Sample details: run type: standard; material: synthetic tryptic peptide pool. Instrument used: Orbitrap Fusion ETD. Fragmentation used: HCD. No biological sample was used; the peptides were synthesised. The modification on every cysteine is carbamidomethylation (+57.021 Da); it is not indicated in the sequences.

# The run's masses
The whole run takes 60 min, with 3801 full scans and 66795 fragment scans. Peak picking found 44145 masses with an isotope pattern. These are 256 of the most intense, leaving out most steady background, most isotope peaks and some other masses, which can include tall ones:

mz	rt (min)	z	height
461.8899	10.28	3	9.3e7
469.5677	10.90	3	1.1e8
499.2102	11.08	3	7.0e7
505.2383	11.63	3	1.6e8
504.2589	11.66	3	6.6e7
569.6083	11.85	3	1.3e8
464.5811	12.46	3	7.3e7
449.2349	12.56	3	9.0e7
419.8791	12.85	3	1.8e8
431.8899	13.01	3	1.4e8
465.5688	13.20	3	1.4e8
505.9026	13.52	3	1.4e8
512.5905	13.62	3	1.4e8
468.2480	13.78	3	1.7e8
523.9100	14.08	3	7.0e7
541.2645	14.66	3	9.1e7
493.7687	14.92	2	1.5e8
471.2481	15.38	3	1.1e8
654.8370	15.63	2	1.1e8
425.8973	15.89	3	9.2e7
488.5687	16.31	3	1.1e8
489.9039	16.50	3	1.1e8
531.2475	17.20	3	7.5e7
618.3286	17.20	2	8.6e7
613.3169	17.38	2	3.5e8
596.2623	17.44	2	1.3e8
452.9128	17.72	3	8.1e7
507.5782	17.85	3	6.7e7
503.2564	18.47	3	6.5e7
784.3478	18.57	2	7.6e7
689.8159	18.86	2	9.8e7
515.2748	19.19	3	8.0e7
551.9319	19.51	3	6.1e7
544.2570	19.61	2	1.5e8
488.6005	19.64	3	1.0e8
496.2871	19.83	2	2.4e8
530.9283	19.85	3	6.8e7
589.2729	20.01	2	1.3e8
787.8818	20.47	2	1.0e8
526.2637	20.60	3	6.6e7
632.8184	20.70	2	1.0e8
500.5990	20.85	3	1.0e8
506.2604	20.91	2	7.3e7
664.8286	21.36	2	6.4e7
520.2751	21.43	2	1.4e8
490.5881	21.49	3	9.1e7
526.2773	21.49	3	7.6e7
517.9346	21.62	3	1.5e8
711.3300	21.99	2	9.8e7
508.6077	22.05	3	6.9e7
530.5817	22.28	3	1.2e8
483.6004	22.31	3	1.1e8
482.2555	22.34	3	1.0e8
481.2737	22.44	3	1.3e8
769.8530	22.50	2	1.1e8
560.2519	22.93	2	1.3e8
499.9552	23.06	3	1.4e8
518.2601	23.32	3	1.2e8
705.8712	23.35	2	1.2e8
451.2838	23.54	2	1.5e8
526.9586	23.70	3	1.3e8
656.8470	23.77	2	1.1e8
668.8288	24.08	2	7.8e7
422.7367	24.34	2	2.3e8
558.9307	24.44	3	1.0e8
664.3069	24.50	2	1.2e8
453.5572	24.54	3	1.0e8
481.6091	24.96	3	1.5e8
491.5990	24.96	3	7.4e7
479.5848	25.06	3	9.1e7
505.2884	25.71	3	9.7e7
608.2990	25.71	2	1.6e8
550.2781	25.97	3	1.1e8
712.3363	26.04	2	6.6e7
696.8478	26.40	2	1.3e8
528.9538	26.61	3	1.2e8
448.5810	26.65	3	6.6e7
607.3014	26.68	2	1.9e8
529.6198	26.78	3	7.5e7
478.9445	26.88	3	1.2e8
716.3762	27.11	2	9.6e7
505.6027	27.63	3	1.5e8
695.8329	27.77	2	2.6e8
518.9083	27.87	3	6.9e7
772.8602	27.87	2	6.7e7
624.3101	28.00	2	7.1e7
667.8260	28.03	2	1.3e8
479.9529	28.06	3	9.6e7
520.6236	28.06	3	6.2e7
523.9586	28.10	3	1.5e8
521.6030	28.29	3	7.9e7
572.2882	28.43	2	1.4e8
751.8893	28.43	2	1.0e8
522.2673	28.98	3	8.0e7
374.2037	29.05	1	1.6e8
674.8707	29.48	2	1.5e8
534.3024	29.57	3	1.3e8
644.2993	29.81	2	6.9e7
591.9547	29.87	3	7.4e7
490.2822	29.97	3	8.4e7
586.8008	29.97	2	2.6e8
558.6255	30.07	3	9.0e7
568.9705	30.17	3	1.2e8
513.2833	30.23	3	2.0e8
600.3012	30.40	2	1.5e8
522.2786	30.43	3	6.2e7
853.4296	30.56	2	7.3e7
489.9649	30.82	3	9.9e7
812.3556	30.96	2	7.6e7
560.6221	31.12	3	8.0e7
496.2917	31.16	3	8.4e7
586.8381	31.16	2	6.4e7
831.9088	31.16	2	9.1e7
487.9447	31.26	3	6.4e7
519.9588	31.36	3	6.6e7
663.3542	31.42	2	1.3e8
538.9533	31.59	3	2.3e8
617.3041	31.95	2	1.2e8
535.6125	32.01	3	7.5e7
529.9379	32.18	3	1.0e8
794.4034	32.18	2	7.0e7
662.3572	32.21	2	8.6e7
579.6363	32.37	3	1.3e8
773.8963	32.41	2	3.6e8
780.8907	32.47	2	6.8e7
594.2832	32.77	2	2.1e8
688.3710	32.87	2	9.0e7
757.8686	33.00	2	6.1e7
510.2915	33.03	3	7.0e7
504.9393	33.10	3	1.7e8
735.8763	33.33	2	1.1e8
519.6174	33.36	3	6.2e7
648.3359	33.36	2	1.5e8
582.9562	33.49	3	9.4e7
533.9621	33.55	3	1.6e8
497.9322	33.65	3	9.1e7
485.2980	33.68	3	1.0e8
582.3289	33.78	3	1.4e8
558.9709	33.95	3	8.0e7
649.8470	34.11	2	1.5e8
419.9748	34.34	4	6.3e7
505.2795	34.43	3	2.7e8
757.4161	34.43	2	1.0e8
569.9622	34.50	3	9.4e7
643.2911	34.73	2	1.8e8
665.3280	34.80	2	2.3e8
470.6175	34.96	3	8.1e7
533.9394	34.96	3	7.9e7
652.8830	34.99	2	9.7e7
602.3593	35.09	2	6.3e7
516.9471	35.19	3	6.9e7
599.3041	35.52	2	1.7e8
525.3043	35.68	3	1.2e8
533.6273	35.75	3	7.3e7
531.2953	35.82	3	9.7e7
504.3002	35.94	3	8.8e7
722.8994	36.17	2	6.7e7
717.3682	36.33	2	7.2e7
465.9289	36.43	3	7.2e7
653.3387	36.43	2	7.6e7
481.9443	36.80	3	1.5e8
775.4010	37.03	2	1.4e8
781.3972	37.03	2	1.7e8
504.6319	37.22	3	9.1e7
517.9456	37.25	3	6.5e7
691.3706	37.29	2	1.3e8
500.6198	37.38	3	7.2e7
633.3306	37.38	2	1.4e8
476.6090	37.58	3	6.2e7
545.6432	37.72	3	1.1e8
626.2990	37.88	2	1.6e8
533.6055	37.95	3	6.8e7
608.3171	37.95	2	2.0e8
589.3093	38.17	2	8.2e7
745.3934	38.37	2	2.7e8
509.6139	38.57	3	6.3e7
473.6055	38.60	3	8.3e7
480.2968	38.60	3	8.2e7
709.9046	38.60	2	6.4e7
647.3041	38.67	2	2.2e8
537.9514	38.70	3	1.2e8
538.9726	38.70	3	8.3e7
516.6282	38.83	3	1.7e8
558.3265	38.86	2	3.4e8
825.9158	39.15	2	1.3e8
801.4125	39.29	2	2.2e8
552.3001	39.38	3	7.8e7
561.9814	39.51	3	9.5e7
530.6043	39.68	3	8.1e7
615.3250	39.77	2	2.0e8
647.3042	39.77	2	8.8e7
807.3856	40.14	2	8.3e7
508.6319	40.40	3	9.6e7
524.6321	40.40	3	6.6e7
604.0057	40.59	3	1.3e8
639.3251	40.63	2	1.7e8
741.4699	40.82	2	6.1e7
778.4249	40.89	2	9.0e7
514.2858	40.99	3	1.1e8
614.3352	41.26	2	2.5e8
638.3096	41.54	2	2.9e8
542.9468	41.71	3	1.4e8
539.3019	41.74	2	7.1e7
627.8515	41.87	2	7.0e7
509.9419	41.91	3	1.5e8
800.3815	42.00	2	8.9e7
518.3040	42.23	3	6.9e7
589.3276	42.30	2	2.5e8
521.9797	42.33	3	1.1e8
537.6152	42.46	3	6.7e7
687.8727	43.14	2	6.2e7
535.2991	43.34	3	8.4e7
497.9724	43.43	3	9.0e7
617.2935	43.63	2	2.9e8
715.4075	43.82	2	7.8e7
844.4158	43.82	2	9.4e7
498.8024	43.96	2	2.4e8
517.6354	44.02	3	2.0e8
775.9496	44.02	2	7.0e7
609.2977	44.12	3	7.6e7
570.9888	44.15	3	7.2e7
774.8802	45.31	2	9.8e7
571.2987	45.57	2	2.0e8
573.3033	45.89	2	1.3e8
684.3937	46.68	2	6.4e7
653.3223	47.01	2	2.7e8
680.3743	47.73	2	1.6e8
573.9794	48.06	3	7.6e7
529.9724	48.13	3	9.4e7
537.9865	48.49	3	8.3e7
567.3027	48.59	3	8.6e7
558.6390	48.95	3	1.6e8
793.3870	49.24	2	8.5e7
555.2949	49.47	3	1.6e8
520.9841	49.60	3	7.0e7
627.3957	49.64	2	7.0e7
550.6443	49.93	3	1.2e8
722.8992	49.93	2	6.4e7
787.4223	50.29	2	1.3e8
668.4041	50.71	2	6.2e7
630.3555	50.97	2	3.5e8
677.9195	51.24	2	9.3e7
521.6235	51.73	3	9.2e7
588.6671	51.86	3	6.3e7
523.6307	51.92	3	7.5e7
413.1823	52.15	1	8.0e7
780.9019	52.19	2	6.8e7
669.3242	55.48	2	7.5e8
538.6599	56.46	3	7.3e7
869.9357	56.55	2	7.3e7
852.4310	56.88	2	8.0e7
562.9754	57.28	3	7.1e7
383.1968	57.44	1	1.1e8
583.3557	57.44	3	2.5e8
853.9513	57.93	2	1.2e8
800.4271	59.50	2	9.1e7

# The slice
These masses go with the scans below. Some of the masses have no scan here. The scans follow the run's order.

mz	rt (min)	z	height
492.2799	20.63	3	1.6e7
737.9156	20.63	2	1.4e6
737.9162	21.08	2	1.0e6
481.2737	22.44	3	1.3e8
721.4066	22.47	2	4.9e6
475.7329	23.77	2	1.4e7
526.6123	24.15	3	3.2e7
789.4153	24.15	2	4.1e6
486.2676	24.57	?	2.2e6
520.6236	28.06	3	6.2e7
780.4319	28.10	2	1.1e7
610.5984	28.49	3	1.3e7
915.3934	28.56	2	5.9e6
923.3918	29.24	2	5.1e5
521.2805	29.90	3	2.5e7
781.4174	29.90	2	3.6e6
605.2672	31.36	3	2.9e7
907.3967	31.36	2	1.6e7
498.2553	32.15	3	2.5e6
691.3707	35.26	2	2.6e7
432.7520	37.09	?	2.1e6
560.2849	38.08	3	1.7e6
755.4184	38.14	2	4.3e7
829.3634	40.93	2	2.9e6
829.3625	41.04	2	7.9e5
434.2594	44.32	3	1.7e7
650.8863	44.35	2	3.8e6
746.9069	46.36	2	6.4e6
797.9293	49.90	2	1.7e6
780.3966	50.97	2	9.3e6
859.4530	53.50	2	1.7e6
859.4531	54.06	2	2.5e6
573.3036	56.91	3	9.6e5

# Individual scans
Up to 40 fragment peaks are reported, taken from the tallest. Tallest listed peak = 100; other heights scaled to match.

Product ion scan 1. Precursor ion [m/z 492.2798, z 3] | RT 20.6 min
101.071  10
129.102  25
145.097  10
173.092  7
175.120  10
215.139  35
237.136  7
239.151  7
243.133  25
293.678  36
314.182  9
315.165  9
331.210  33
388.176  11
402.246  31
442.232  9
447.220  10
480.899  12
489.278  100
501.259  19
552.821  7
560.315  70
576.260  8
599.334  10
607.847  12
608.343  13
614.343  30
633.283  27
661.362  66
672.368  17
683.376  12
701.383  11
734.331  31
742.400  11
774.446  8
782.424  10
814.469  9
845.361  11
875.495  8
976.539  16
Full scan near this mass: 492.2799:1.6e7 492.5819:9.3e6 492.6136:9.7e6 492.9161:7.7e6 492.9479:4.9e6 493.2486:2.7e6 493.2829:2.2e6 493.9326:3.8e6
Explained peaks:
  101.071 immonium Q
  145.097 int(TA-CO)
  173.092 int(TA)
  175.120 y1
  215.139 a2
  243.133 b2
  314.182 y3-NH3
  315.165 int(SAGV)
  331.210 y3
  402.246 y4
  489.278 y5
  552.821 y11++
  560.315 y6
  607.847 y12-H2O++
  608.343 y12-NH3++
  661.362 y7
  672.368 y13-H2O++
  683.376 b6-H2O
  701.383 b6
  774.446 y8
  814.469 b7
  875.495 y9
  976.539 y10
Best hit: IEQKTTLTASAGVR
Match confidence: 0.99

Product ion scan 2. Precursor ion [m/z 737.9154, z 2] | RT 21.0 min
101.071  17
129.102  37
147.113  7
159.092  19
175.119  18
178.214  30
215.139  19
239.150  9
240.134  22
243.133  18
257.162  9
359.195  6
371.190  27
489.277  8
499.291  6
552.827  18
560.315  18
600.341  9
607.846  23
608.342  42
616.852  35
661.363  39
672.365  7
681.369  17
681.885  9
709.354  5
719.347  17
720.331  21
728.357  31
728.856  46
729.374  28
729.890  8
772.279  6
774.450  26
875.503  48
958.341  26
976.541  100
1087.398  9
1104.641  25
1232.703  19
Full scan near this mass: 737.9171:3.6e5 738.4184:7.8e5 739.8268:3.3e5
Same neutral mass as scan 1, at another charge and at about the same time. Shared peaks include that scan's y1, y5, y6, y7, y8, y9, y10 and y11++.
Explained peaks:
  101.071 immonium Q
  175.119 y1
  215.139 a2
  243.133 b2
  257.162 y2-NH3
  371.190 b3
  489.277 y5
  499.291 b4
  552.827 y11++
  560.315 y6
  600.341 b5
  607.846 y12-H2O++
  608.342 y12-NH3++
  616.852 y12++
  661.363 y7
  672.365 y13-H2O++
  681.369 y13++
  774.450 y8
  875.503 y9
  976.541 y10
  1104.641 y11
  1232.703 y12
Best hit: IEQKTTLTASAGVR
Match confidence: 0.99

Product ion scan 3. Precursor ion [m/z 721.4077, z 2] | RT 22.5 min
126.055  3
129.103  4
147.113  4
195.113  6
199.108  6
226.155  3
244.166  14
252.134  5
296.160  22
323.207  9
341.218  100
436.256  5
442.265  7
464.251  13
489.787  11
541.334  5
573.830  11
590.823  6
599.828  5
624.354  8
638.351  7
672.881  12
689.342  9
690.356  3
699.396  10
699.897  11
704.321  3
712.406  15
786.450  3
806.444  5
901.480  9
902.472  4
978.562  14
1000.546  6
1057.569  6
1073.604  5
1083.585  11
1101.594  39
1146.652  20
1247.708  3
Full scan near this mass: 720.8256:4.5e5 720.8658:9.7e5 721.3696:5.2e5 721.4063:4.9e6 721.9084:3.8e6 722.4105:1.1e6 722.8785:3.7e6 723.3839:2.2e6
Explained peaks:
  129.103 y1-H2O
  147.113 y1
  195.113 b2
  199.108 int(PT)
  226.155 y2-H2O
  244.166 y2
  296.160 b3
  323.207 y3-H2O
  341.218 y3
  436.256 a5
  442.265 y4
  464.251 b5
  489.787 y9++
  541.334 y5
  573.830 y11++
  590.823 b12-H2O++
  599.828 b12++
  624.354 y12++
  638.351 y6-H2O
  672.881 y13++
  712.406 prec-H2O++
  786.450 b8
  901.480 b9
  902.472 b9 M+1
  978.562 y9
  1000.546 b10
  1073.604 a11
  1083.585 b11-H2O
  1101.594 b11
  1146.652 y11
  1247.708 y12
Best hit: PPTPAPPKDVTPPK
Match confidence: 0.99

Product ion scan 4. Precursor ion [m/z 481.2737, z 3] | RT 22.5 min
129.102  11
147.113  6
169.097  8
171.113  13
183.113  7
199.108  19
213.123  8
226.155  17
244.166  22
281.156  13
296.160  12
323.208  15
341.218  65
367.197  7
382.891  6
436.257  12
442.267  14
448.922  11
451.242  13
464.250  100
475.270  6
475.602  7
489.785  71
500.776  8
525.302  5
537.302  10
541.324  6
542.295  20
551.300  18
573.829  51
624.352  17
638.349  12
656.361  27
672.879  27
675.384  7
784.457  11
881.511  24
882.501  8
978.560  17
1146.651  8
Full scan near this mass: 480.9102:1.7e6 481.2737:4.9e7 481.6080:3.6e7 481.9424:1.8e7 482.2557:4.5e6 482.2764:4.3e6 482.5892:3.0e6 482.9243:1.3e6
Same neutral mass as scan 3, in a different charge state and at about the same time. The peaks in common include scan 3's y3, y4, y9, y9++, y11, y11++, y12++ and y13++.
Explained peaks:
  129.102 y1-H2O
  147.113 y1
  169.097 int(PA)
  171.113 y3++
  199.108 int(PT)
  213.123 y4-NH3++
  226.155 y2-H2O
  244.166 y2
  296.160 b3
  323.208 y3-H2O
  341.218 y3
  367.197 int(PTPA)
  382.891 y11+++
  436.257 a5
  442.267 y4
  448.922 y13+++
  451.242 b9++
  464.250 b5
  475.270 prec-H2O+++
  475.602 prec-NH3+++
  489.785 y9++
  500.776 b10++
  525.302 y10++
  537.302 int(PPKDV)
  542.295 b11-H2O++
  551.300 b11++
  573.829 y11++
  624.352 y12++
  638.349 y6-H2O
  656.361 y6
  672.879 y13++
  784.457 y7
  881.511 y8
  882.501 y8 M+1
  978.560 y9
  1146.651 y11
Best hit: PPTPAPPKDVTPPK
Match confidence: 0.99

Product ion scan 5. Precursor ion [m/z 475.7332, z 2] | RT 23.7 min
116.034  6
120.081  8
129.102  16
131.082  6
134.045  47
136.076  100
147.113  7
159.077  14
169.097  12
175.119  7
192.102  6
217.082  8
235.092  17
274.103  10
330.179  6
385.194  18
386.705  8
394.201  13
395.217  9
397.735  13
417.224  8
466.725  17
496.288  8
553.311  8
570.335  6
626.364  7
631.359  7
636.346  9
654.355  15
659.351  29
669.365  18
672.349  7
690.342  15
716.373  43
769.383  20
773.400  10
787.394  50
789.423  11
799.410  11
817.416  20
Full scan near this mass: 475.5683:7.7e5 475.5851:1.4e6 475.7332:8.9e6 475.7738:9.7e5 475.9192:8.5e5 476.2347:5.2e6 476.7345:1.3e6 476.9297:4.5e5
Explained peaks:
  116.034 y1-H2O
  131.082 int(GT-CO)
  134.045 y1
  136.076 immonium Y
  159.077 int(GT)
  217.082 y2-H2O
  235.092 y2
  274.103 y3-H2O
  330.179 b5++
  385.194 y7-H2O++
  394.201 y7++
  417.224 b3
  466.725 prec-H2O++
  496.288 int(PRLE)
  553.311 int(PRLEG)
  631.359 a5
  654.355 int(PRLEGT)
  659.351 b5
  690.342 y6
  716.373 b6
  769.383 y7-H2O
  787.394 y7
  789.423 a7
  799.410 b7-H2O
  817.416 b7
Best hit: YPRLEGTD
Match confidence: 0.99

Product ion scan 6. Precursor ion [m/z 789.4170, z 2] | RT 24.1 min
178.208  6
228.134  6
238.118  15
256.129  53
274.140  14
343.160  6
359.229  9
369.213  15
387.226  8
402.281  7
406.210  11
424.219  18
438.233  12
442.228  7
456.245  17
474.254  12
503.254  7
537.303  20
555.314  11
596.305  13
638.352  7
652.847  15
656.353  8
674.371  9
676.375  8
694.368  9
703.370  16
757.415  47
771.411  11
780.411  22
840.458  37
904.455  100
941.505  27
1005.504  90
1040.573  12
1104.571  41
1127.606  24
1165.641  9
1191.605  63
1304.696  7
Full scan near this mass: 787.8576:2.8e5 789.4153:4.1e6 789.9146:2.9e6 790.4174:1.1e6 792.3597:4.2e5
Explained peaks:
  256.129 b3-H2O
  274.140 b3
  359.229 a4
  369.213 b4-H2O
  387.226 b4
  402.281 y3
  456.245 b5-H2O
  474.254 b5
  503.254 y8++
  555.314 b6-H2O
  596.305 y10++
  652.847 y11++
  656.353 b7-H2O
  674.371 b7
  694.368 y12-H2O++
  703.370 y12++
  757.415 prec-CH4SO++
  780.411 prec-H2O++
  840.458 y7-CH4SO
  904.455 y7
  941.505 y8-CH4SO
  1005.504 y8
  1040.573 y9-CH4SO
  1104.571 y9
  1127.606 y10-CH4SO
  1191.605 y10
  1304.696 y11
Best hit: ATTLSVTPEM(ox)ERVK
Match confidence: 0.99

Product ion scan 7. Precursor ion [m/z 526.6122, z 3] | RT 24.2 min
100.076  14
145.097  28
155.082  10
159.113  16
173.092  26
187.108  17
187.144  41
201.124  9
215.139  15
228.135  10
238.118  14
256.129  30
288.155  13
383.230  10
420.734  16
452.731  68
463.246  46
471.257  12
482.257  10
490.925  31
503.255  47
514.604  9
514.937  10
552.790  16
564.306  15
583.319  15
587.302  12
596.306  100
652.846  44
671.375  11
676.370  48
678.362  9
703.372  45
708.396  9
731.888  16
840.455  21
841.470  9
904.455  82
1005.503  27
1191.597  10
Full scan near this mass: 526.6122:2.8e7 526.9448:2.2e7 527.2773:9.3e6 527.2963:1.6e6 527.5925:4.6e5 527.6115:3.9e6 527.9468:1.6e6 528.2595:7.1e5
Same neutral mass as scan 6, in a different charge state and at about the same time. Shared peaks include scan 6's y7, y8, y8++, y10, y10++, y11++ and y12++.
Explained peaks:
  145.097 a2
  155.082 b2-H2O
  159.113 int(SV-CO)
  173.092 b2
  187.108 int(SV)
  187.144 int(TL-CO)
  201.124 int(LS)
  215.139 int(TL)
  256.129 b3-H2O
  288.155 int(SVT)
  420.734 y7-CH4SO++
  452.731 y7++
  471.257 y8-CH4SO++
  503.255 y8++
  552.790 y9++
  564.306 y10-CH4SO++
  587.302 y10-H2O++
  596.306 y10++
  652.846 y11++
  671.375 y12-CH4SO++
  678.362 y5
  703.372 y12++
  840.455 y7-CH4SO
  841.470 y7-CH4SO M+1
  904.455 y7
  1005.503 y8
  1191.597 y10
Best hit: ATTLSVTPEM(ox)ERVK
Match confidence: 0.99

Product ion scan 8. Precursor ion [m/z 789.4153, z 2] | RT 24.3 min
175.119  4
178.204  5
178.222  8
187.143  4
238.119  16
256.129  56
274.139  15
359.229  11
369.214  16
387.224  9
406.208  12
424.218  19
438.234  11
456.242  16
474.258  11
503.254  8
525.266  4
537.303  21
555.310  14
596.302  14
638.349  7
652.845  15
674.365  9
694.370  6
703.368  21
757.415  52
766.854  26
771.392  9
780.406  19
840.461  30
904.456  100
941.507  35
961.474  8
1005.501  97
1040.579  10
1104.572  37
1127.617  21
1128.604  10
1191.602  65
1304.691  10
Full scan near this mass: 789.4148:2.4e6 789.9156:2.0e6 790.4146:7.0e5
The same neutral mass as scan 7, in a different charge state and at about the same time. Shared peaks include scan 7's y7, y8, y8++, y10, y10++, y11++ and y12++.
Explained peaks:
  256.129 b3-H2O
  274.139 b3
  359.229 a4
  369.214 b4-H2O
  387.224 b4
  456.242 b5-H2O
  474.258 b5
  503.254 y8++
  555.310 b6-H2O
  596.302 y10++
  652.845 y11++
  674.365 b7
  694.370 y12-H2O++
  703.368 y12++
  757.415 prec-CH4SO++
  780.406 prec-H2O++
  840.461 y7-CH4SO
  904.456 y7
  941.507 y8-CH4SO
  1005.501 y8
  1040.579 y9-CH4SO
  1104.572 y9
  1127.617 y10-CH4SO
  1128.604 y10-CH4SO M+1
  1191.602 y10
  1304.691 y11
Best hit: ATTLSVTPEM(ox)ERVK
Match confidence: 0.90

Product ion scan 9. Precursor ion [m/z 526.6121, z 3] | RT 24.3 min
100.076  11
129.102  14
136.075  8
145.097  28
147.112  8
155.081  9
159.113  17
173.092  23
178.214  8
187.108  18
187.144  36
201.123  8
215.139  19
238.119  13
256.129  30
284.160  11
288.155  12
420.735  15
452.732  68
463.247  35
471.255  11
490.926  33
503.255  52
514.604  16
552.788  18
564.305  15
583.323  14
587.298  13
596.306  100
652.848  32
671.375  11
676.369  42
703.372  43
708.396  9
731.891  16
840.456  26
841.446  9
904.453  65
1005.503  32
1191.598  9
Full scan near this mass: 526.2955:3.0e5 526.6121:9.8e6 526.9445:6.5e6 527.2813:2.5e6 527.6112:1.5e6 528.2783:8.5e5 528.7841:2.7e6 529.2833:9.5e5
The same precursor as scan 7 and at about the same time. Recurring here: that scan's y7++, y8, y8++, y9++, y10, y10++, y11++ and y12++.
Explained peaks:
  129.102 y1-H2O
  145.097 a2
  147.112 y1
  155.081 b2-H2O
  159.113 int(SV-CO)
  173.092 b2
  187.108 int(SV)
  187.144 int(TL-CO)
  201.123 int(LS)
  215.139 int(TL)
  256.129 b3-H2O
  288.155 int(SVT)
  420.735 y7-CH4SO++
  452.732 y7++
  471.255 y8-CH4SO++
  503.255 y8++
  552.788 y9++
  564.305 y10-CH4SO++
  587.298 y10-H2O++
  596.306 y10++
  652.848 y11++
  671.375 y12-CH4SO++
  703.372 y12++
  840.456 y7-CH4SO
  841.446 y7-CH4SO M+1
  904.453 y7
  1005.503 y8
  1191.598 y10
Best hit: ATTLSVTPEM(ox)ERVK
Match confidence: 0.99

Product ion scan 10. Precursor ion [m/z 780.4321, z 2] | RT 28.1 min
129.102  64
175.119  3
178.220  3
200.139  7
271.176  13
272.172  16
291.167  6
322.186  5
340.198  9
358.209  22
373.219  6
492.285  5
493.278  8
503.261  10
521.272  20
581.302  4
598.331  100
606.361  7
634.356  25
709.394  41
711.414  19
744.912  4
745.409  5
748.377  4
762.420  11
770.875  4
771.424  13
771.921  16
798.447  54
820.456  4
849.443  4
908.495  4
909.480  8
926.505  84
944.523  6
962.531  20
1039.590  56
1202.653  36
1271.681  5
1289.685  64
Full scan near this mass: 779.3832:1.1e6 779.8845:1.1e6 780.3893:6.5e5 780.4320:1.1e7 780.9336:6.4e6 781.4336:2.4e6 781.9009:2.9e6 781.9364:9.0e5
Explained peaks:
  175.119 y1
  200.139 int(AK)
  271.176 b3
  272.172 y2
  340.198 b4-H2O
  358.209 b4
  373.219 y3
  492.285 int(KSYI)
  493.278 a5
  503.261 b5-H2O
  521.272 b5
  581.302 y5-NH3
  598.331 y5
  606.361 a6
  634.356 b6
  709.394 y12++
  711.414 y6
  744.912 y13++
  745.409 y13++ M+1
  762.420 b7
  771.424 prec-H2O++
  771.921 prec-NH3++
  798.447 y7
  849.443 b8
  908.495 y8-H2O
  909.480 y8-NH3
  926.505 y8
  944.523 b9-H2O
  962.531 b9
  1039.590 y9
  1202.653 y10
  1289.685 y11
Best hit: AAKSYIQSLPQTPR
Match confidence: 0.99

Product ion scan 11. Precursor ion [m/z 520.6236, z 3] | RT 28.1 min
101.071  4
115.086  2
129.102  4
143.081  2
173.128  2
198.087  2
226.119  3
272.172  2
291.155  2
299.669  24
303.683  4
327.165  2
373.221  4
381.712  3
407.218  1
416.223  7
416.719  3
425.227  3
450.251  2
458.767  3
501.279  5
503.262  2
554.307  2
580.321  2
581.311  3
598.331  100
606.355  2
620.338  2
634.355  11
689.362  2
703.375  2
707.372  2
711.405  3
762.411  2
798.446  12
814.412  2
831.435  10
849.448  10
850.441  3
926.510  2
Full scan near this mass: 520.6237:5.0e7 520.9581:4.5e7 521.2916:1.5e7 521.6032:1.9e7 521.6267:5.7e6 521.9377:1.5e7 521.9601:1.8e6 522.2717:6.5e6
Same neutral mass as scan 10, in a different charge state and at about the same time. Recurring here: scan 10's b7, b8, y2, y3, y5, y6, y7 and y8.
Explained peaks:
  101.071 immonium Q
  115.086 a2
  143.081 b2
  226.119 int(PQ)
  272.172 y2
  291.155 y5-NH3++
  299.669 y5++
  327.165 int(PQT)
  373.221 y3
  381.712 b7++
  416.223 b8-H2O++
  416.719 b8-NH3++
  425.227 b8++
  501.279 y4
  503.262 b5-H2O
  580.321 y5-H2O
  581.311 y5-NH3
  598.331 y5
  606.355 a6
  634.355 b6
  711.405 y6
  762.411 b7
  798.446 y7
  831.435 b8-H2O
  849.448 b8
  850.441 b8 M+1
  926.510 y8
Best hit: AAKSYIQSLPQTPR
Match confidence: 0.99

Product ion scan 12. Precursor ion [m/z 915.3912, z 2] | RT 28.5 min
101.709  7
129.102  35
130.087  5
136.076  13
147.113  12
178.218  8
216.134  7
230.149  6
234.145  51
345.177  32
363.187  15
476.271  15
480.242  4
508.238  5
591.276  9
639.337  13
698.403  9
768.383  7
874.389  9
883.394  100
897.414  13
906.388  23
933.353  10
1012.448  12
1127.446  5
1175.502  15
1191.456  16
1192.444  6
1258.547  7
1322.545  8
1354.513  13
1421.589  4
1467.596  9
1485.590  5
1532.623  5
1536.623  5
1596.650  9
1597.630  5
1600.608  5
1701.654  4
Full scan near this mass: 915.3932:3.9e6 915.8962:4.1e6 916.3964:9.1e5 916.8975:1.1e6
Explained peaks:
  129.102 y1-H2O
  130.087 y1-NH3
  136.076 immonium Y
  147.113 y1
  216.134 y2-H2O
  230.149 b2
  234.145 y2
  345.177 b3
  363.187 y3
  476.271 y4
  480.242 a4
  508.238 b4
  591.276 b5-CH4SO
  639.337 y5
  768.383 y6
  883.394 prec-CH4SO++
  897.414 y7
  906.388 prec-H2O++
  933.353 b7
  1012.448 y8
  1127.446 b9-CH4SO
  1175.502 y9
  1191.456 b9
  1192.444 b9 M+1
  1258.547 y10-CH4SO
  1322.545 y10
  1354.513 b10
  1467.596 b11
  1485.590 y11
  1532.623 b12-CH4SO
  1536.623 y12-CH4SO
  1596.650 b12
  1597.630 b12 M+1
  1600.608 y12
  1701.654 y13
Best hit: KTDYM(ox)YDEEYLESK
Match confidence: 0.99

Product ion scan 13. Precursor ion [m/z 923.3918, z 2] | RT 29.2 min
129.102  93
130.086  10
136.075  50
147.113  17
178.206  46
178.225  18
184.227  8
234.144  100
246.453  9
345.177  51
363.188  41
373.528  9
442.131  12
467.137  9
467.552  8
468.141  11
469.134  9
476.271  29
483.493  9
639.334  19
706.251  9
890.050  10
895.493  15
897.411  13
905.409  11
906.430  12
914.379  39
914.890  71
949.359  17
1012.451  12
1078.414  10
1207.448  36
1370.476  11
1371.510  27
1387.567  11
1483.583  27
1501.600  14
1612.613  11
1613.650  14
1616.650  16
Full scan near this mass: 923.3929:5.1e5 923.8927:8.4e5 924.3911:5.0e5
Compared with scan 12, this peptide measures about 16.00 Da heavier. The peaks in common include that scan's b3, y1, y2, y3, y4, y5, y7 and y8. Shifted by that mass: scan 12's b7 to 949.359, b9 to 1207.448, b11 to 1483.583, y11 to 1501.600.
Explained peaks:
  129.102 y1-H2O
  130.086 y1-NH3
  136.075 immonium Y
  147.113 y1
  234.144 y2
  345.177 b3
  363.188 y3
  442.131 int(DYM(diox))
  476.271 y4
  639.334 y5
  897.411 y7
  914.379 prec-H2O++
  914.890 prec-NH3++
  949.359 b7
  1012.451 y8
  1078.414 b8
  1207.448 b9
  1483.583 b11
  1501.600 y11
  1612.613 b12
  1616.650 y12
Best hit: KTDYM(diox)YDEEYLESK
Match confidence: 0.85

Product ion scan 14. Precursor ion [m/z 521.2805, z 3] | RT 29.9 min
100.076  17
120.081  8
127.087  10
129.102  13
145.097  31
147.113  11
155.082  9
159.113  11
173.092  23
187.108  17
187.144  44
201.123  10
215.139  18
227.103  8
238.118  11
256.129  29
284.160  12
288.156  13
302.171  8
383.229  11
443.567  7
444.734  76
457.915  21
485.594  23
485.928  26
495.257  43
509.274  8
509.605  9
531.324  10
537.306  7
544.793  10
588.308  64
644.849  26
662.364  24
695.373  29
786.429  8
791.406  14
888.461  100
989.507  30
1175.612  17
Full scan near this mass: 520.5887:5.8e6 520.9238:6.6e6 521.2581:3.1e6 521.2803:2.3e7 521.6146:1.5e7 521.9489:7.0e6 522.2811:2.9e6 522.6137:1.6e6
Relative to scan 9, the neutral mass is about 15.99 Da lighter. Shared peaks include scan 9's b2 and y1. Shifted by that mass, divided by the ion's charge: that scan's y7 to 888.461, y7++ to 444.734, y8 to 989.507, y8++ to 495.257, y9++ to 544.793.
Explained peaks:
  129.102 y1-H2O
  145.097 a2
  147.113 y1
  155.082 b2-H2O
  159.113 int(SV-CO)
  173.092 b2
  187.108 int(SV)
  187.144 int(TL-CO)
  201.123 int(LS)
  215.139 int(TL)
  227.103 int(PE)
  256.129 b3-H2O
  284.160 int(TLS-H2O)
  288.156 int(SVT)
  302.171 int(TLS)
  444.734 y7++
  495.257 y8++
  531.324 y4
  544.793 y9++
  588.308 y10++
  644.849 y11++
  662.364 y5
  695.373 y12++
  791.406 y6
  888.461 y7
  989.507 y8
  1175.612 y10
Best hit: ATTLSVTPEMERVK
Match confidence: 0.99

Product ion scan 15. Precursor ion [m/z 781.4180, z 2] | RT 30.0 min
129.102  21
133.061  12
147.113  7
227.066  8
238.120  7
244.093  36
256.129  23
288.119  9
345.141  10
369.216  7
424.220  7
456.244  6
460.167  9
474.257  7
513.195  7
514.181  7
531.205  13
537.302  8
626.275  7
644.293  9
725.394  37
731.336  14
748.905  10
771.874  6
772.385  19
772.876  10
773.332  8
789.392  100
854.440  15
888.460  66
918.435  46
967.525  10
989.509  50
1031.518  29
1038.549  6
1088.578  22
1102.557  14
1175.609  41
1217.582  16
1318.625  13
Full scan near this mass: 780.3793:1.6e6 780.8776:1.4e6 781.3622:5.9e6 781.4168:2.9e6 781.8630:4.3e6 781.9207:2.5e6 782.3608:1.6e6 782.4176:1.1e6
The same neutral mass as scan 14, at another charge and at about the same time. Recurring here: that scan's y1, y7, y8 and y10.
Explained peaks:
  129.102 y1-H2O
  147.113 y1
  256.129 b3-H2O
  369.216 b4-H2O
  456.244 b5-H2O
  474.257 b5
  888.460 y7
  989.509 y8
  1088.578 y9
  1175.609 y10
Best hit: ATTLSVTPEMERVK
Match confidence: 0.90

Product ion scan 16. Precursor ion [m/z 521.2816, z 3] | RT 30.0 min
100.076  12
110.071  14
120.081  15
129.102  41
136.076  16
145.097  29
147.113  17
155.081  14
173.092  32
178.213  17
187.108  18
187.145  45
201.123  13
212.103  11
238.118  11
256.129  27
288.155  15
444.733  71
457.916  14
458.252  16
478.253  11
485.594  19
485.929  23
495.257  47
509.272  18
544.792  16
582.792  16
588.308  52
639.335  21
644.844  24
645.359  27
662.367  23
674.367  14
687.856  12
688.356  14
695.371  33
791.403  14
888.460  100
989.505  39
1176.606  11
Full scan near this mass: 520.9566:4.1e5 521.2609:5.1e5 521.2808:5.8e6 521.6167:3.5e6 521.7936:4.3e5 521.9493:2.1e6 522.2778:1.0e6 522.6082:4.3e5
The same neutral mass as scan 15, at another charge and at about the same time. Shared peaks include that scan's y1, y7 and y8.
Explained peaks:
  129.102 y1-H2O
  145.097 a2
  147.113 y1
  155.081 b2-H2O
  173.092 b2
  187.108 int(SV)
  201.123 int(LS)
  256.129 b3-H2O
  288.155 int(SVT)
  444.733 y7++
  495.257 y8++
  544.792 y9++
  588.308 y10++
  644.844 y11++
  662.367 y5
  674.367 b7
  695.371 y12++
  791.403 y6
  888.460 y7
  989.505 y8
Best hit: ATTLSVTPEMERVK
Match confidence: 0.99

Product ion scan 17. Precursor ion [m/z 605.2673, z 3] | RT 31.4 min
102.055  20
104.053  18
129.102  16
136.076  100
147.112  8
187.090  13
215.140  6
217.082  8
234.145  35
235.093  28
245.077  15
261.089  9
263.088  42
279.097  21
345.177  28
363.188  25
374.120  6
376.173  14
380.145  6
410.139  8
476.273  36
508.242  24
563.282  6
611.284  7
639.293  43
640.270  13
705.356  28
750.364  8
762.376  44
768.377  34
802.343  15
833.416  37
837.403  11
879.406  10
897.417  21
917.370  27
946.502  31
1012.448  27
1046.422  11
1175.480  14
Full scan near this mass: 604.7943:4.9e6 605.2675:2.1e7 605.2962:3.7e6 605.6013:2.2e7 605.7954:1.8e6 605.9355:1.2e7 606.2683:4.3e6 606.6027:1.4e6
Relative to scan 12, the neutral mass is about 15.99 Da lighter. Recurring here: scan 12's b4, y1, y2, y3, y4, y6, y7 and y8. Shifted by that mass: that scan's b7 to 917.370.
Explained peaks:
  102.055 immonium E
  104.053 immonium M
  129.102 y1-H2O
  136.076 immonium Y
  147.112 y1
  217.082 int(TD)
  234.145 y2
  245.077 int(DE)
  279.097 int(DY)
  345.177 b3
  363.188 y3
  374.120 int(DEE)
  376.173 y6-NH3++
  380.145 int(TDY)
  410.139 int(DYM)
  476.273 y4
  508.242 b4
  750.364 y6-H2O
  768.377 y6
  802.343 b6
  879.406 y7-H2O
  897.417 y7
  917.370 b7
  1012.448 y8
  1046.422 b8
Best hit: KTDYMYDEEYLESK
Match confidence: 0.99

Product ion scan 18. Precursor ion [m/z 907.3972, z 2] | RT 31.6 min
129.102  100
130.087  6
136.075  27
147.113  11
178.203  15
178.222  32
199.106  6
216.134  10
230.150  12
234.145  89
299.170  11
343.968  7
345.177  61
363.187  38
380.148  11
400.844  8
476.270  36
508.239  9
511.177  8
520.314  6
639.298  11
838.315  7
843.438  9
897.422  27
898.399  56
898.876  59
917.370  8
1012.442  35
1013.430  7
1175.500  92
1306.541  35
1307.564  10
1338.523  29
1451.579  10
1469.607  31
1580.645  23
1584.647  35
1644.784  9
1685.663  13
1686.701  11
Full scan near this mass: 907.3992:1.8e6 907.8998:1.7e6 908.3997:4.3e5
Same neutral mass as scan 17, in a different charge state and at about the same time. The peaks in common include that scan's b4, b7, y1, y2, y3, y4, y7 and y8.
Explained peaks:
  129.102 y1-H2O
  130.087 y1-NH3
  136.075 immonium Y
  147.113 y1
  216.134 y2-H2O
  230.150 b2
  234.145 y2
  345.177 b3
  363.187 y3
  380.148 int(TDY)
  476.270 y4
  508.239 b4
  897.422 y7
  898.399 prec-H2O++
  898.876 prec-NH3++
  917.370 b7
  1012.442 y8
  1013.430 y8 M+1
  1306.541 y10
  1307.564 y10 M+1
  1338.523 b10
  1451.579 b11
  1469.607 y11
  1580.645 b12
  1584.647 y12
  1685.663 y13
Best hit: KTDYMYDEEYLESK
Match confidence: 0.99

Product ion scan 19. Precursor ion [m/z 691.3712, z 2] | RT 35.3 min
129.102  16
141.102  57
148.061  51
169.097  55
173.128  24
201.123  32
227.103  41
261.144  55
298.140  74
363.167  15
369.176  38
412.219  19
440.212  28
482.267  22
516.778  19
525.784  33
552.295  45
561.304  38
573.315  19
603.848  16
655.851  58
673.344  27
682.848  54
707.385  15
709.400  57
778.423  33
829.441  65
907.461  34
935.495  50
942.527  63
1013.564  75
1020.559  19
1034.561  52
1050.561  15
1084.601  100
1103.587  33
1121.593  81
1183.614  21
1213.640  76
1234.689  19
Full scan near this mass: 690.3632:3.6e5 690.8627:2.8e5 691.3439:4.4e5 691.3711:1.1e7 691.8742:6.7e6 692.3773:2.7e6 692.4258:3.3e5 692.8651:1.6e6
Explained peaks:
  141.102 a2
  148.061 y1
  169.097 b2
  173.128 int(SL-CO)
  201.123 int(SL)
  227.103 int(PE)
  261.144 y2
  298.140 b3
  369.176 b4
  412.219 a5
  440.212 b5
  482.267 int(RPEV)
  552.295 b11-H2O++
  561.304 b11++
  655.851 y12++
  673.344 y6
  709.400 b7
  829.441 y7
  935.495 b9
  942.527 y8
  1013.564 y9
  1034.561 b10
  1084.601 y10
  1103.587 b11-H2O
  1121.593 b11
  1213.640 y11
  1234.689 b12
Best hit: APEAALRPEVSLE
Match confidence: 0.99

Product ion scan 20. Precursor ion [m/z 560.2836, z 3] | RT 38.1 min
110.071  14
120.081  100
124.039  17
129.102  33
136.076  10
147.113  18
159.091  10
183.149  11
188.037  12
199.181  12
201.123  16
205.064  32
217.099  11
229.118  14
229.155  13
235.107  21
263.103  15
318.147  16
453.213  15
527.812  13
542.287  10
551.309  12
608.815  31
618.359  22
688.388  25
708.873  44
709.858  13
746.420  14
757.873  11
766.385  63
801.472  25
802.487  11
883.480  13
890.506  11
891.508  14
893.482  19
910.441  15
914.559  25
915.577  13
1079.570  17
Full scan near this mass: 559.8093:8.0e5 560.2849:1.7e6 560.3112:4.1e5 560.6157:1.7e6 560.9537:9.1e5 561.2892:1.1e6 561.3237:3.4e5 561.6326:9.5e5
Explained peaks:
  110.071 immonium H
  120.081 immonium F
  129.102 y1-H2O
  147.113 y1
  159.091 immonium W
  201.123 int(SL)
  235.107 a2
  263.103 b2
  453.213 int(DSLH)
  608.815 y9++
  618.359 y5
  708.873 y11++
  746.420 y6
  757.873 b12-H2O++
  766.385 y12++
  893.482 y7
  1079.570 y8
Best hit: FDSLHWFQSVREK
Match confidence: 0.99

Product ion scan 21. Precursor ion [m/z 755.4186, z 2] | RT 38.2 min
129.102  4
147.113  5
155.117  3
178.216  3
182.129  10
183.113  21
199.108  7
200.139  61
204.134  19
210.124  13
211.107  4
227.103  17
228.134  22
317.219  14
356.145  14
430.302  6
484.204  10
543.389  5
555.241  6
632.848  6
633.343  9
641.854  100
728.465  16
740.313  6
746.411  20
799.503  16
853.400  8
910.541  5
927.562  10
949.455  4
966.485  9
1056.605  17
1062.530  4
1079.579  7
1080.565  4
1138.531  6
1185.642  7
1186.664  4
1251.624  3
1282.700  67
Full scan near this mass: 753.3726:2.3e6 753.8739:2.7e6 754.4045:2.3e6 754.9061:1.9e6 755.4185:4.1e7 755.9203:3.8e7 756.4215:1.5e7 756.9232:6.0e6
Explained peaks:
  129.102 y1-H2O
  147.113 y1
  199.108 int(PE-CO)
  200.139 a2
  204.134 y2
  210.124 b2-H2O
  211.107 b2-NH3
  227.103 int(PE)
  228.134 b2
  317.219 y3
  356.145 int(PEE)
  430.302 y4
  484.204 int(PEEQ)
  543.389 y5
  555.241 int(PEEQA)
  632.848 y12-H2O++
  633.343 y12-NH3++
  641.854 y12++
  728.465 y7
  746.411 prec-H2O++
  799.503 y8
  910.541 y9-NH3
  927.562 y9
  1056.605 y10
  1062.530 b10-H2O
  1185.642 y11
  1186.664 y11 M+1
  1282.700 y12
Best hit: QVPEEQAGQLLLGK
Match confidence: 0.99

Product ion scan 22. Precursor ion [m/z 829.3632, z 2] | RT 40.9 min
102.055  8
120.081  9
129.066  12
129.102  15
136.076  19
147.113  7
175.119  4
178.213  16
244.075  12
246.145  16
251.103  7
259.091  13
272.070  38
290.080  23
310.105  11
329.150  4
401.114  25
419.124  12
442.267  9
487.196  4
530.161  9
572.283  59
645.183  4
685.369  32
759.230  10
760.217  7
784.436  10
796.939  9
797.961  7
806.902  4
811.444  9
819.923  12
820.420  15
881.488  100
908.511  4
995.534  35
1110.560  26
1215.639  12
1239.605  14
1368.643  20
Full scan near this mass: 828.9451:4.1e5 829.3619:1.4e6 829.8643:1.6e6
Explained peaks:
  102.055 a1
  120.081 immonium F
  136.076 immonium Y
  251.103 int(SY)
  259.091 int(EE)
  272.070 b2-H2O
  290.080 b2
  329.150 y2
  401.114 b3-H2O
  419.124 b3
  530.161 b4-H2O
  572.283 y4
  645.183 b5-H2O
  685.369 y5
  759.230 b6-H2O
  760.217 b6-NH3
  784.436 y6
  881.488 y7
  995.534 y8
  1110.560 y9
  1239.605 y10
  1368.643 y11
Best hit: ECEEDNPVIRSYF
Match confidence: 0.99

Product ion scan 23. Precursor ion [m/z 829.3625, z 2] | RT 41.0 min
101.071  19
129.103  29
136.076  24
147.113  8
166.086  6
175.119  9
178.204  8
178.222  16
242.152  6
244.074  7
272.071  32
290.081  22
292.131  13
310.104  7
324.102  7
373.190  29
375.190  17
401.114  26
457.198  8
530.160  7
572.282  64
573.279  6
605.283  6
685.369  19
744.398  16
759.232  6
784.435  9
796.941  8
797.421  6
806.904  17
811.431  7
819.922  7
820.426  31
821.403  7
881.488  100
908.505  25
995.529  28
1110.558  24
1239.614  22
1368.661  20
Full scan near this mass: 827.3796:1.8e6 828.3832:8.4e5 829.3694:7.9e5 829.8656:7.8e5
Same precursor as scan 22 and at about the same time. The peaks in common include scan 22's b2, y4, y5, y6, y7, y8, y9 and y10.
Explained peaks:
  136.076 immonium Y
  166.086 y1
  272.071 b2-H2O
  290.081 b2
  401.114 b3-H2O
  530.160 b4-H2O
  572.282 y4
  573.279 y4 M+1
  685.369 y5
  759.232 b6-H2O
  784.435 y6
  881.488 y7
  995.529 y8
  1110.558 y9
  1239.614 y10
Best hit: ECEEDNPVIRSYF
Match confidence: 0.99

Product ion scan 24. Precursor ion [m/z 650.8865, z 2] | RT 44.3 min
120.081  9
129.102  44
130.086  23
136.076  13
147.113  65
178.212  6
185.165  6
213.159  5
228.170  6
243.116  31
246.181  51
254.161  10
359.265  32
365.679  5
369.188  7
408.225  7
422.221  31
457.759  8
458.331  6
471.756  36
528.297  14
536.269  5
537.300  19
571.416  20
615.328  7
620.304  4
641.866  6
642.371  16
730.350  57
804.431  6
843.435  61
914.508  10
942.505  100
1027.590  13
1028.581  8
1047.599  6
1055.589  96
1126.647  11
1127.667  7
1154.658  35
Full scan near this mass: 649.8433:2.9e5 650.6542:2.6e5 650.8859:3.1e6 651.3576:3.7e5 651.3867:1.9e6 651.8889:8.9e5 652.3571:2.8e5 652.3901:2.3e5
Explained peaks:
  120.081 immonium F
  129.102 y1-H2O
  130.086 y1-NH3
  147.113 y1
  185.165 int(LV-CO)
  213.159 int(LV)
  228.170 y2-H2O
  246.181 y2
  254.161 b2
  359.265 y3
  365.679 b6++
  369.188 b3
  422.221 b7++
  458.331 y4
  471.756 b8++
  528.297 b9++
  571.416 y5
  615.328 b5
  642.371 prec-NH3++
  730.350 b6
  843.435 b7
  914.508 a8
  942.505 b8
  1027.590 a9
  1028.581 a9 M+1
  1047.599 y9
  1055.589 b9
  1126.647 a10
  1127.667 a10 M+1
  1154.658 b10
Best hit: PRDFVDLVLVK
Match confidence: 0.99

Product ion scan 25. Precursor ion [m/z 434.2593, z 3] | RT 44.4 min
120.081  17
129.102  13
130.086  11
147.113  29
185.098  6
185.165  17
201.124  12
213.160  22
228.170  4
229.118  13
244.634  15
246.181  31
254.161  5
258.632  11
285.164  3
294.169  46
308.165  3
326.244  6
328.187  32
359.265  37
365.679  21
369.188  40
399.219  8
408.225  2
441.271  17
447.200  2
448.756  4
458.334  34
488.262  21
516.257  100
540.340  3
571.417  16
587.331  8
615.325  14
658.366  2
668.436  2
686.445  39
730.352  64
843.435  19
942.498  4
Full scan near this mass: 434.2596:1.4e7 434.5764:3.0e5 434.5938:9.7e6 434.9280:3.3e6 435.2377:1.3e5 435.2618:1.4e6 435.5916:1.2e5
Same neutral mass as scan 24, at another charge and at about the same time. Recurring here: scan 24's b6++, b7, b8, y1, y2, y3, y4 and y5.
Explained peaks:
  120.081 immonium F
  129.102 y1-H2O
  130.086 y1-NH3
  147.113 y1
  185.098 b3++
  185.165 int(LV-CO)
  201.124 int(DL-CO)
  213.160 int(LV)
  228.170 y2-H2O
  229.118 int(DL)
  246.181 y2
  254.161 b2
  258.632 b4++
  308.165 b5++
  326.244 int(LVL)
  328.187 int(VDL)
  359.265 y3
  365.679 b6++
  369.188 b3
  441.271 int(DLVL)
  458.334 y4
  488.262 a4
  516.257 b4
  571.417 y5
  587.331 a5
  615.325 b5
  668.436 y6-H2O
  686.445 y6
  730.352 b6
  843.435 b7
  942.498 b8
Best hit: PRDFVDLVLVK
Match confidence: 0.99

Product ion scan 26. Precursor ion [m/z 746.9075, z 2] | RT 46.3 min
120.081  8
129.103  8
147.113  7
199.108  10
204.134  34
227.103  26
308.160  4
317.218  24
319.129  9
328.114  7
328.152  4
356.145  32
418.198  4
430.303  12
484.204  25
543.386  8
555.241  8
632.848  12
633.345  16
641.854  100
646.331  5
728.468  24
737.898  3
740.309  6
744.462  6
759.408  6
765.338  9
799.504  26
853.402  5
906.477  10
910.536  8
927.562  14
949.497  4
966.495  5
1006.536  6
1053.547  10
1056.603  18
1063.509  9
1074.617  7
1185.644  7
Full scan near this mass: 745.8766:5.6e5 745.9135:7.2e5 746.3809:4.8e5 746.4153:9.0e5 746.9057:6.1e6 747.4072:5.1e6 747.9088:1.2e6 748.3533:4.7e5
Relative to scan 21, the neutral mass is about 17.02 Da lighter. Shared peaks include scan 21's y4, y5, y7, y8, y9, y10, y11 and y12++.
Explained peaks:
  129.103 y1-H2O
  147.113 y1
  199.108 int(PE-CO)
  204.134 y2
  227.103 int(PE)
  308.160 b3
  317.218 y3
  356.145 int(PEE)
  430.303 y4
  484.204 int(PEEQ)
  543.386 y5
  555.241 int(PEEQA)
  632.848 y12-H2O++
  633.345 y12-NH3++
  641.854 y12++
  728.468 y7
  737.898 prec-H2O++
  765.338 b7
  799.504 y8
  910.536 y9-NH3
  927.562 y9
  1056.603 y10
  1063.509 b10
  1185.644 y11
Best hit: (pyro)-QVPEEQAGQLLLGK
Match confidence: 0.99

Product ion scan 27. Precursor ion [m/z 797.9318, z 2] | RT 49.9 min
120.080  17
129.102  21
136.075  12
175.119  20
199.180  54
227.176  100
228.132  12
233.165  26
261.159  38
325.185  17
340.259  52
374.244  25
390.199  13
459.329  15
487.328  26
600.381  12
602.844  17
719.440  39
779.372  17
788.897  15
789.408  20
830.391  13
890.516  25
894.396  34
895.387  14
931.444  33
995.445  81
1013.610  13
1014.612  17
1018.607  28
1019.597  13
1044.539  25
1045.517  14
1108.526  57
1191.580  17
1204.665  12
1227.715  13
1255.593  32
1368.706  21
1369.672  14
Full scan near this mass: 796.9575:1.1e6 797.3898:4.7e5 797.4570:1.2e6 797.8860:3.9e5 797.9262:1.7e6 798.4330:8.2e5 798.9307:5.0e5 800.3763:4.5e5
Explained peaks:
  120.080 immonium F
  175.119 y1
  199.180 a2
  227.176 b2
  228.132 int(NI)
  233.165 int(LF-CO)
  261.159 int(LF)
  340.259 b3
  374.244 int(ILF)
  459.329 a4
  487.328 b4
  779.372 y6
  789.408 prec-NH3++
  830.391 y7-CH4SO
  894.396 y7
  895.387 y7 M+1
  931.444 y8-CH4SO
  995.445 y8
  1044.539 y9-CH4SO
  1108.526 y9
  1255.593 y10
Best hit: LILFLTDENIM(ox)TR
Match confidence: 0.99

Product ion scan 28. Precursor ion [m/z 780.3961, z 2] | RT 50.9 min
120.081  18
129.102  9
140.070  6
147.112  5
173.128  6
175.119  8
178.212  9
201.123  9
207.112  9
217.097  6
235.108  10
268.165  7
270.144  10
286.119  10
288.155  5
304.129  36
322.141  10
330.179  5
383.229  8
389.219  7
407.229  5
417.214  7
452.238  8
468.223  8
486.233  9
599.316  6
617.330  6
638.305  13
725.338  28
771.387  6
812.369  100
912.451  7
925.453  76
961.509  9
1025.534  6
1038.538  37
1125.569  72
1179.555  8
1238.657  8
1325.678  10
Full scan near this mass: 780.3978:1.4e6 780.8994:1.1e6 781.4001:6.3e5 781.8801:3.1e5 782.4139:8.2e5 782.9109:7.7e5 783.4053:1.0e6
Explained peaks:
  120.081 immonium F
  173.128 int(SL-CO)
  175.119 y1
  201.123 int(SL)
  207.112 a2
  217.097 b2-H2O
  235.108 b2
  270.144 int(SSL-H2O)
  288.155 int(SSL)
  304.129 b3-H2O
  322.141 b3
  417.214 b4-H2O
  617.330 b6-H2O
  638.305 y4
  725.338 y5
  771.387 prec-H2O++
  812.369 y6
  925.453 y7
  1038.538 y8
  1125.569 y9
  1238.657 y10
  1325.678 y11
Best hit: FSSLSLLSSWNYR
Match confidence: 0.99

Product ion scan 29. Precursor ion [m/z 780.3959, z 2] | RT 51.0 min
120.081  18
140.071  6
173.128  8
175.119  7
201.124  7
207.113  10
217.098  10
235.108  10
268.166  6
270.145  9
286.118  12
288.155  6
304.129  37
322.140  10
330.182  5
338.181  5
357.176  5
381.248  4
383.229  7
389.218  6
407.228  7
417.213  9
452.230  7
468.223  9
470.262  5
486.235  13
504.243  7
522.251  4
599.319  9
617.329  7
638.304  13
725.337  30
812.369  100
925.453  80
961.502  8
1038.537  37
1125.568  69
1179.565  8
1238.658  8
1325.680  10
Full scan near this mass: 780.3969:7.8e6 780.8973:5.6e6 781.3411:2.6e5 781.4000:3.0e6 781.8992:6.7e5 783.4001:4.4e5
Same precursor as scan 28 and at about the same time. Recurring here: that scan's y4, y5, y6, y7, y8, y9, y10 and y11.
Explained peaks:
  120.081 immonium F
  173.128 int(SL-CO)
  175.119 y1
  201.124 int(SL)
  207.113 a2
  217.098 b2-H2O
  235.108 b2
  270.145 int(SSL-H2O)
  288.155 int(SSL)
  304.129 b3-H2O
  322.140 b3
  338.181 y2
  417.213 b4-H2O
  452.230 y3
  504.243 b5-H2O
  522.251 b5
  617.329 b6-H2O
  638.304 y4
  725.337 y5
  812.369 y6
  925.453 y7
  1038.537 y8
  1125.568 y9
  1238.658 y10
  1325.680 y11
Best hit: FSSLSLLSSWNYR
Match confidence: 0.99

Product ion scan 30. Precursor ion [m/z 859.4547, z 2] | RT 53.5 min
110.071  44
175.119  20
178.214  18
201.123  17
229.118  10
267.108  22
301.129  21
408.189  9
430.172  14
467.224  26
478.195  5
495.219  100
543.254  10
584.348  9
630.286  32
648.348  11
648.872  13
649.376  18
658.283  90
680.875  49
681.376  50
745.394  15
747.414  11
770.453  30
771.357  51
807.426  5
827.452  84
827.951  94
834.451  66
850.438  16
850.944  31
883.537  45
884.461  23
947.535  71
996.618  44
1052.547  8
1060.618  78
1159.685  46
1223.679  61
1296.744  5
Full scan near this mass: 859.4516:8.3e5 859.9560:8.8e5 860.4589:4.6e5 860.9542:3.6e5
Explained peaks:
  110.071 immonium H
  175.119 y1
  201.123 a2
  229.118 b2
  267.108 int(EH)
  301.129 int(HY)
  430.172 int(EHY)
  467.224 a4
  495.219 b4
  543.254 int(IEHY)
  584.348 y5-CH4SO
  630.286 a5
  648.348 y5
  648.872 y11-CH4SO++
  649.376 y11-CH4SO++ M+1
  658.283 b5
  680.875 y11++
  681.376 y11++ M+1
  745.394 y12++
  747.414 y6
  770.453 y7-CH4SO
  771.357 b6
  827.452 prec-CH4SO++
  827.951 prec-CH4SO++ M+1
  834.451 y7
  850.438 prec-H2O++
  850.944 prec-NH3++
  883.537 y8-CH4SO
  884.461 b7
  947.535 y8
  996.618 y9-CH4SO
  1052.547 b9-H2O
  1060.618 y9
  1159.685 y10-CH4SO
  1223.679 y10
  1296.744 y11-CH4SO
Best hit: DIEHYILSVM(ox)NIVR
Match confidence: 0.99

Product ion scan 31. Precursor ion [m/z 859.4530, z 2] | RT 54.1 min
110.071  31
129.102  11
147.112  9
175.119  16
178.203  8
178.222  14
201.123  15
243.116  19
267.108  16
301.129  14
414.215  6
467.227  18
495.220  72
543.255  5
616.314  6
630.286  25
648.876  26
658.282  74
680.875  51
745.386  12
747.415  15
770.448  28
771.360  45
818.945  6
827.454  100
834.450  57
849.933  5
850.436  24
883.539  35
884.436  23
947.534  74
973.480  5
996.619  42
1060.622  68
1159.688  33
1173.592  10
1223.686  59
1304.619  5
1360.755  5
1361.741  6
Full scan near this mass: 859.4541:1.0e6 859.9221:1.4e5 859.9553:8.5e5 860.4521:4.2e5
The same precursor as scan 30. The peaks in common include that scan's y1, y6, y7, y8, y9, y10, y11++ and y12++.
Explained peaks:
  110.071 immonium H
  175.119 y1
  201.123 a2
  267.108 int(EH)
  301.129 int(HY)
  414.215 int(HYI)
  467.227 a4
  495.220 b4
  543.255 int(IEHY)
  630.286 a5
  648.876 y11-CH4SO++
  658.282 b5
  680.875 y11++
  745.386 y12++
  747.415 y6
  770.448 y7-CH4SO
  771.360 b6
  827.454 prec-CH4SO++
  834.450 y7
  850.436 prec-H2O++
  883.539 y8-CH4SO
  884.436 b7
  947.534 y8
  996.619 y9-CH4SO
  1060.622 y9
  1159.688 y10-CH4SO
  1223.686 y10
  1360.755 y11
  1361.741 y11 M+1
Best hit: DIEHYILSVM(ox)NIVR
Match confidence: 0.99

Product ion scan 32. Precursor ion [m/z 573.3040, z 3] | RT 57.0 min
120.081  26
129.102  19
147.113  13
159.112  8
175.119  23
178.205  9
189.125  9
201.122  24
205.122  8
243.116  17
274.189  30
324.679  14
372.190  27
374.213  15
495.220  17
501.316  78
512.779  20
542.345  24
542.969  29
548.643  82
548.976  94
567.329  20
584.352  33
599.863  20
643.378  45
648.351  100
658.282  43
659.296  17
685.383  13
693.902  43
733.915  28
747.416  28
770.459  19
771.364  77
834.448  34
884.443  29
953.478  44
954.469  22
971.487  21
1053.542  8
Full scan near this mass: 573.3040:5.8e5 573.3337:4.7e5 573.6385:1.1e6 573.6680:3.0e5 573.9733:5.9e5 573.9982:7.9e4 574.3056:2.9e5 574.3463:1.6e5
Same neutral mass as scan 31, at another charge, but 3 min later. Shared peaks include scan 31's b4, b5, b6, b7, y1, y6 and y7.
Explained peaks:
  175.119 y1
  201.122 a2
  274.189 y2
  324.679 y5++
  374.213 y6++
  495.220 b4
  501.316 y4
  584.352 y5-CH4SO
  648.351 y5
  658.282 b5
  659.296 b5 M+1
  747.416 y6
  770.459 y7-CH4SO
  771.364 b6
  834.448 y7
  884.443 b7
  953.478 b8-H2O
  954.469 b8-H2O M+1
  971.487 b8
Best hit: DIEHYILSVM(ox)NIVR
Match confidence: 0.99

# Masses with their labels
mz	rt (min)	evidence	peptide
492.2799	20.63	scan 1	IEQKTTLTASAGVR
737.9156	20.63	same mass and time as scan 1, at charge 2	IEQKTTLTASAGVR
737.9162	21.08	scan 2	IEQKTTLTASAGVR
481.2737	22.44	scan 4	PPTPAPPKDVTPPK
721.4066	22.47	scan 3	PPTPAPPKDVTPPK
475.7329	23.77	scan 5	YPRLEGTD
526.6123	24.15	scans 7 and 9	ATTLSVTPEM(ox)ERVK
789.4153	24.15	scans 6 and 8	ATTLSVTPEM(ox)ERVK
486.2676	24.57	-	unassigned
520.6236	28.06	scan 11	AAKSYIQSLPQTPR
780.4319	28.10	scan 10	AAKSYIQSLPQTPR
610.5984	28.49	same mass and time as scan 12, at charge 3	KTDYM(ox)YDEEYLESK
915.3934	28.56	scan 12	KTDYM(ox)YDEEYLESK
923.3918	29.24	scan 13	KTDYM(diox)YDEEYLESK
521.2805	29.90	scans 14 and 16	ATTLSVTPEMERVK
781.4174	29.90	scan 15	ATTLSVTPEMERVK
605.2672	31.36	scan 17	KTDYMYDEEYLESK
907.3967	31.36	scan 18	KTDYMYDEEYLESK
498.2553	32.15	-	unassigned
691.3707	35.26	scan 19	APEAALRPEVSLE
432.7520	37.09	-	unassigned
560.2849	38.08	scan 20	FDSLHWFQSVREK
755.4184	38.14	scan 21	QVPEEQAGQLLLGK
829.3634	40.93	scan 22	ECEEDNPVIRSYF
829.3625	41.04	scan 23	ECEEDNPVIRSYF
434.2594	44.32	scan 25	PRDFVDLVLVK
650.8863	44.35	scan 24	PRDFVDLVLVK
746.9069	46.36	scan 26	(pyro)-QVPEEQAGQLLLGK
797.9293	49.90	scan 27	LILFLTDENIM(ox)TR
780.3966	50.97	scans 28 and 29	FSSLSLLSSWNYR
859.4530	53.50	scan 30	DIEHYILSVM(ox)NIVR
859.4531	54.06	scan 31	DIEHYILSVM(ox)NIVR
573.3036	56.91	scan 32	DIEHYILSVM(ox)NIVR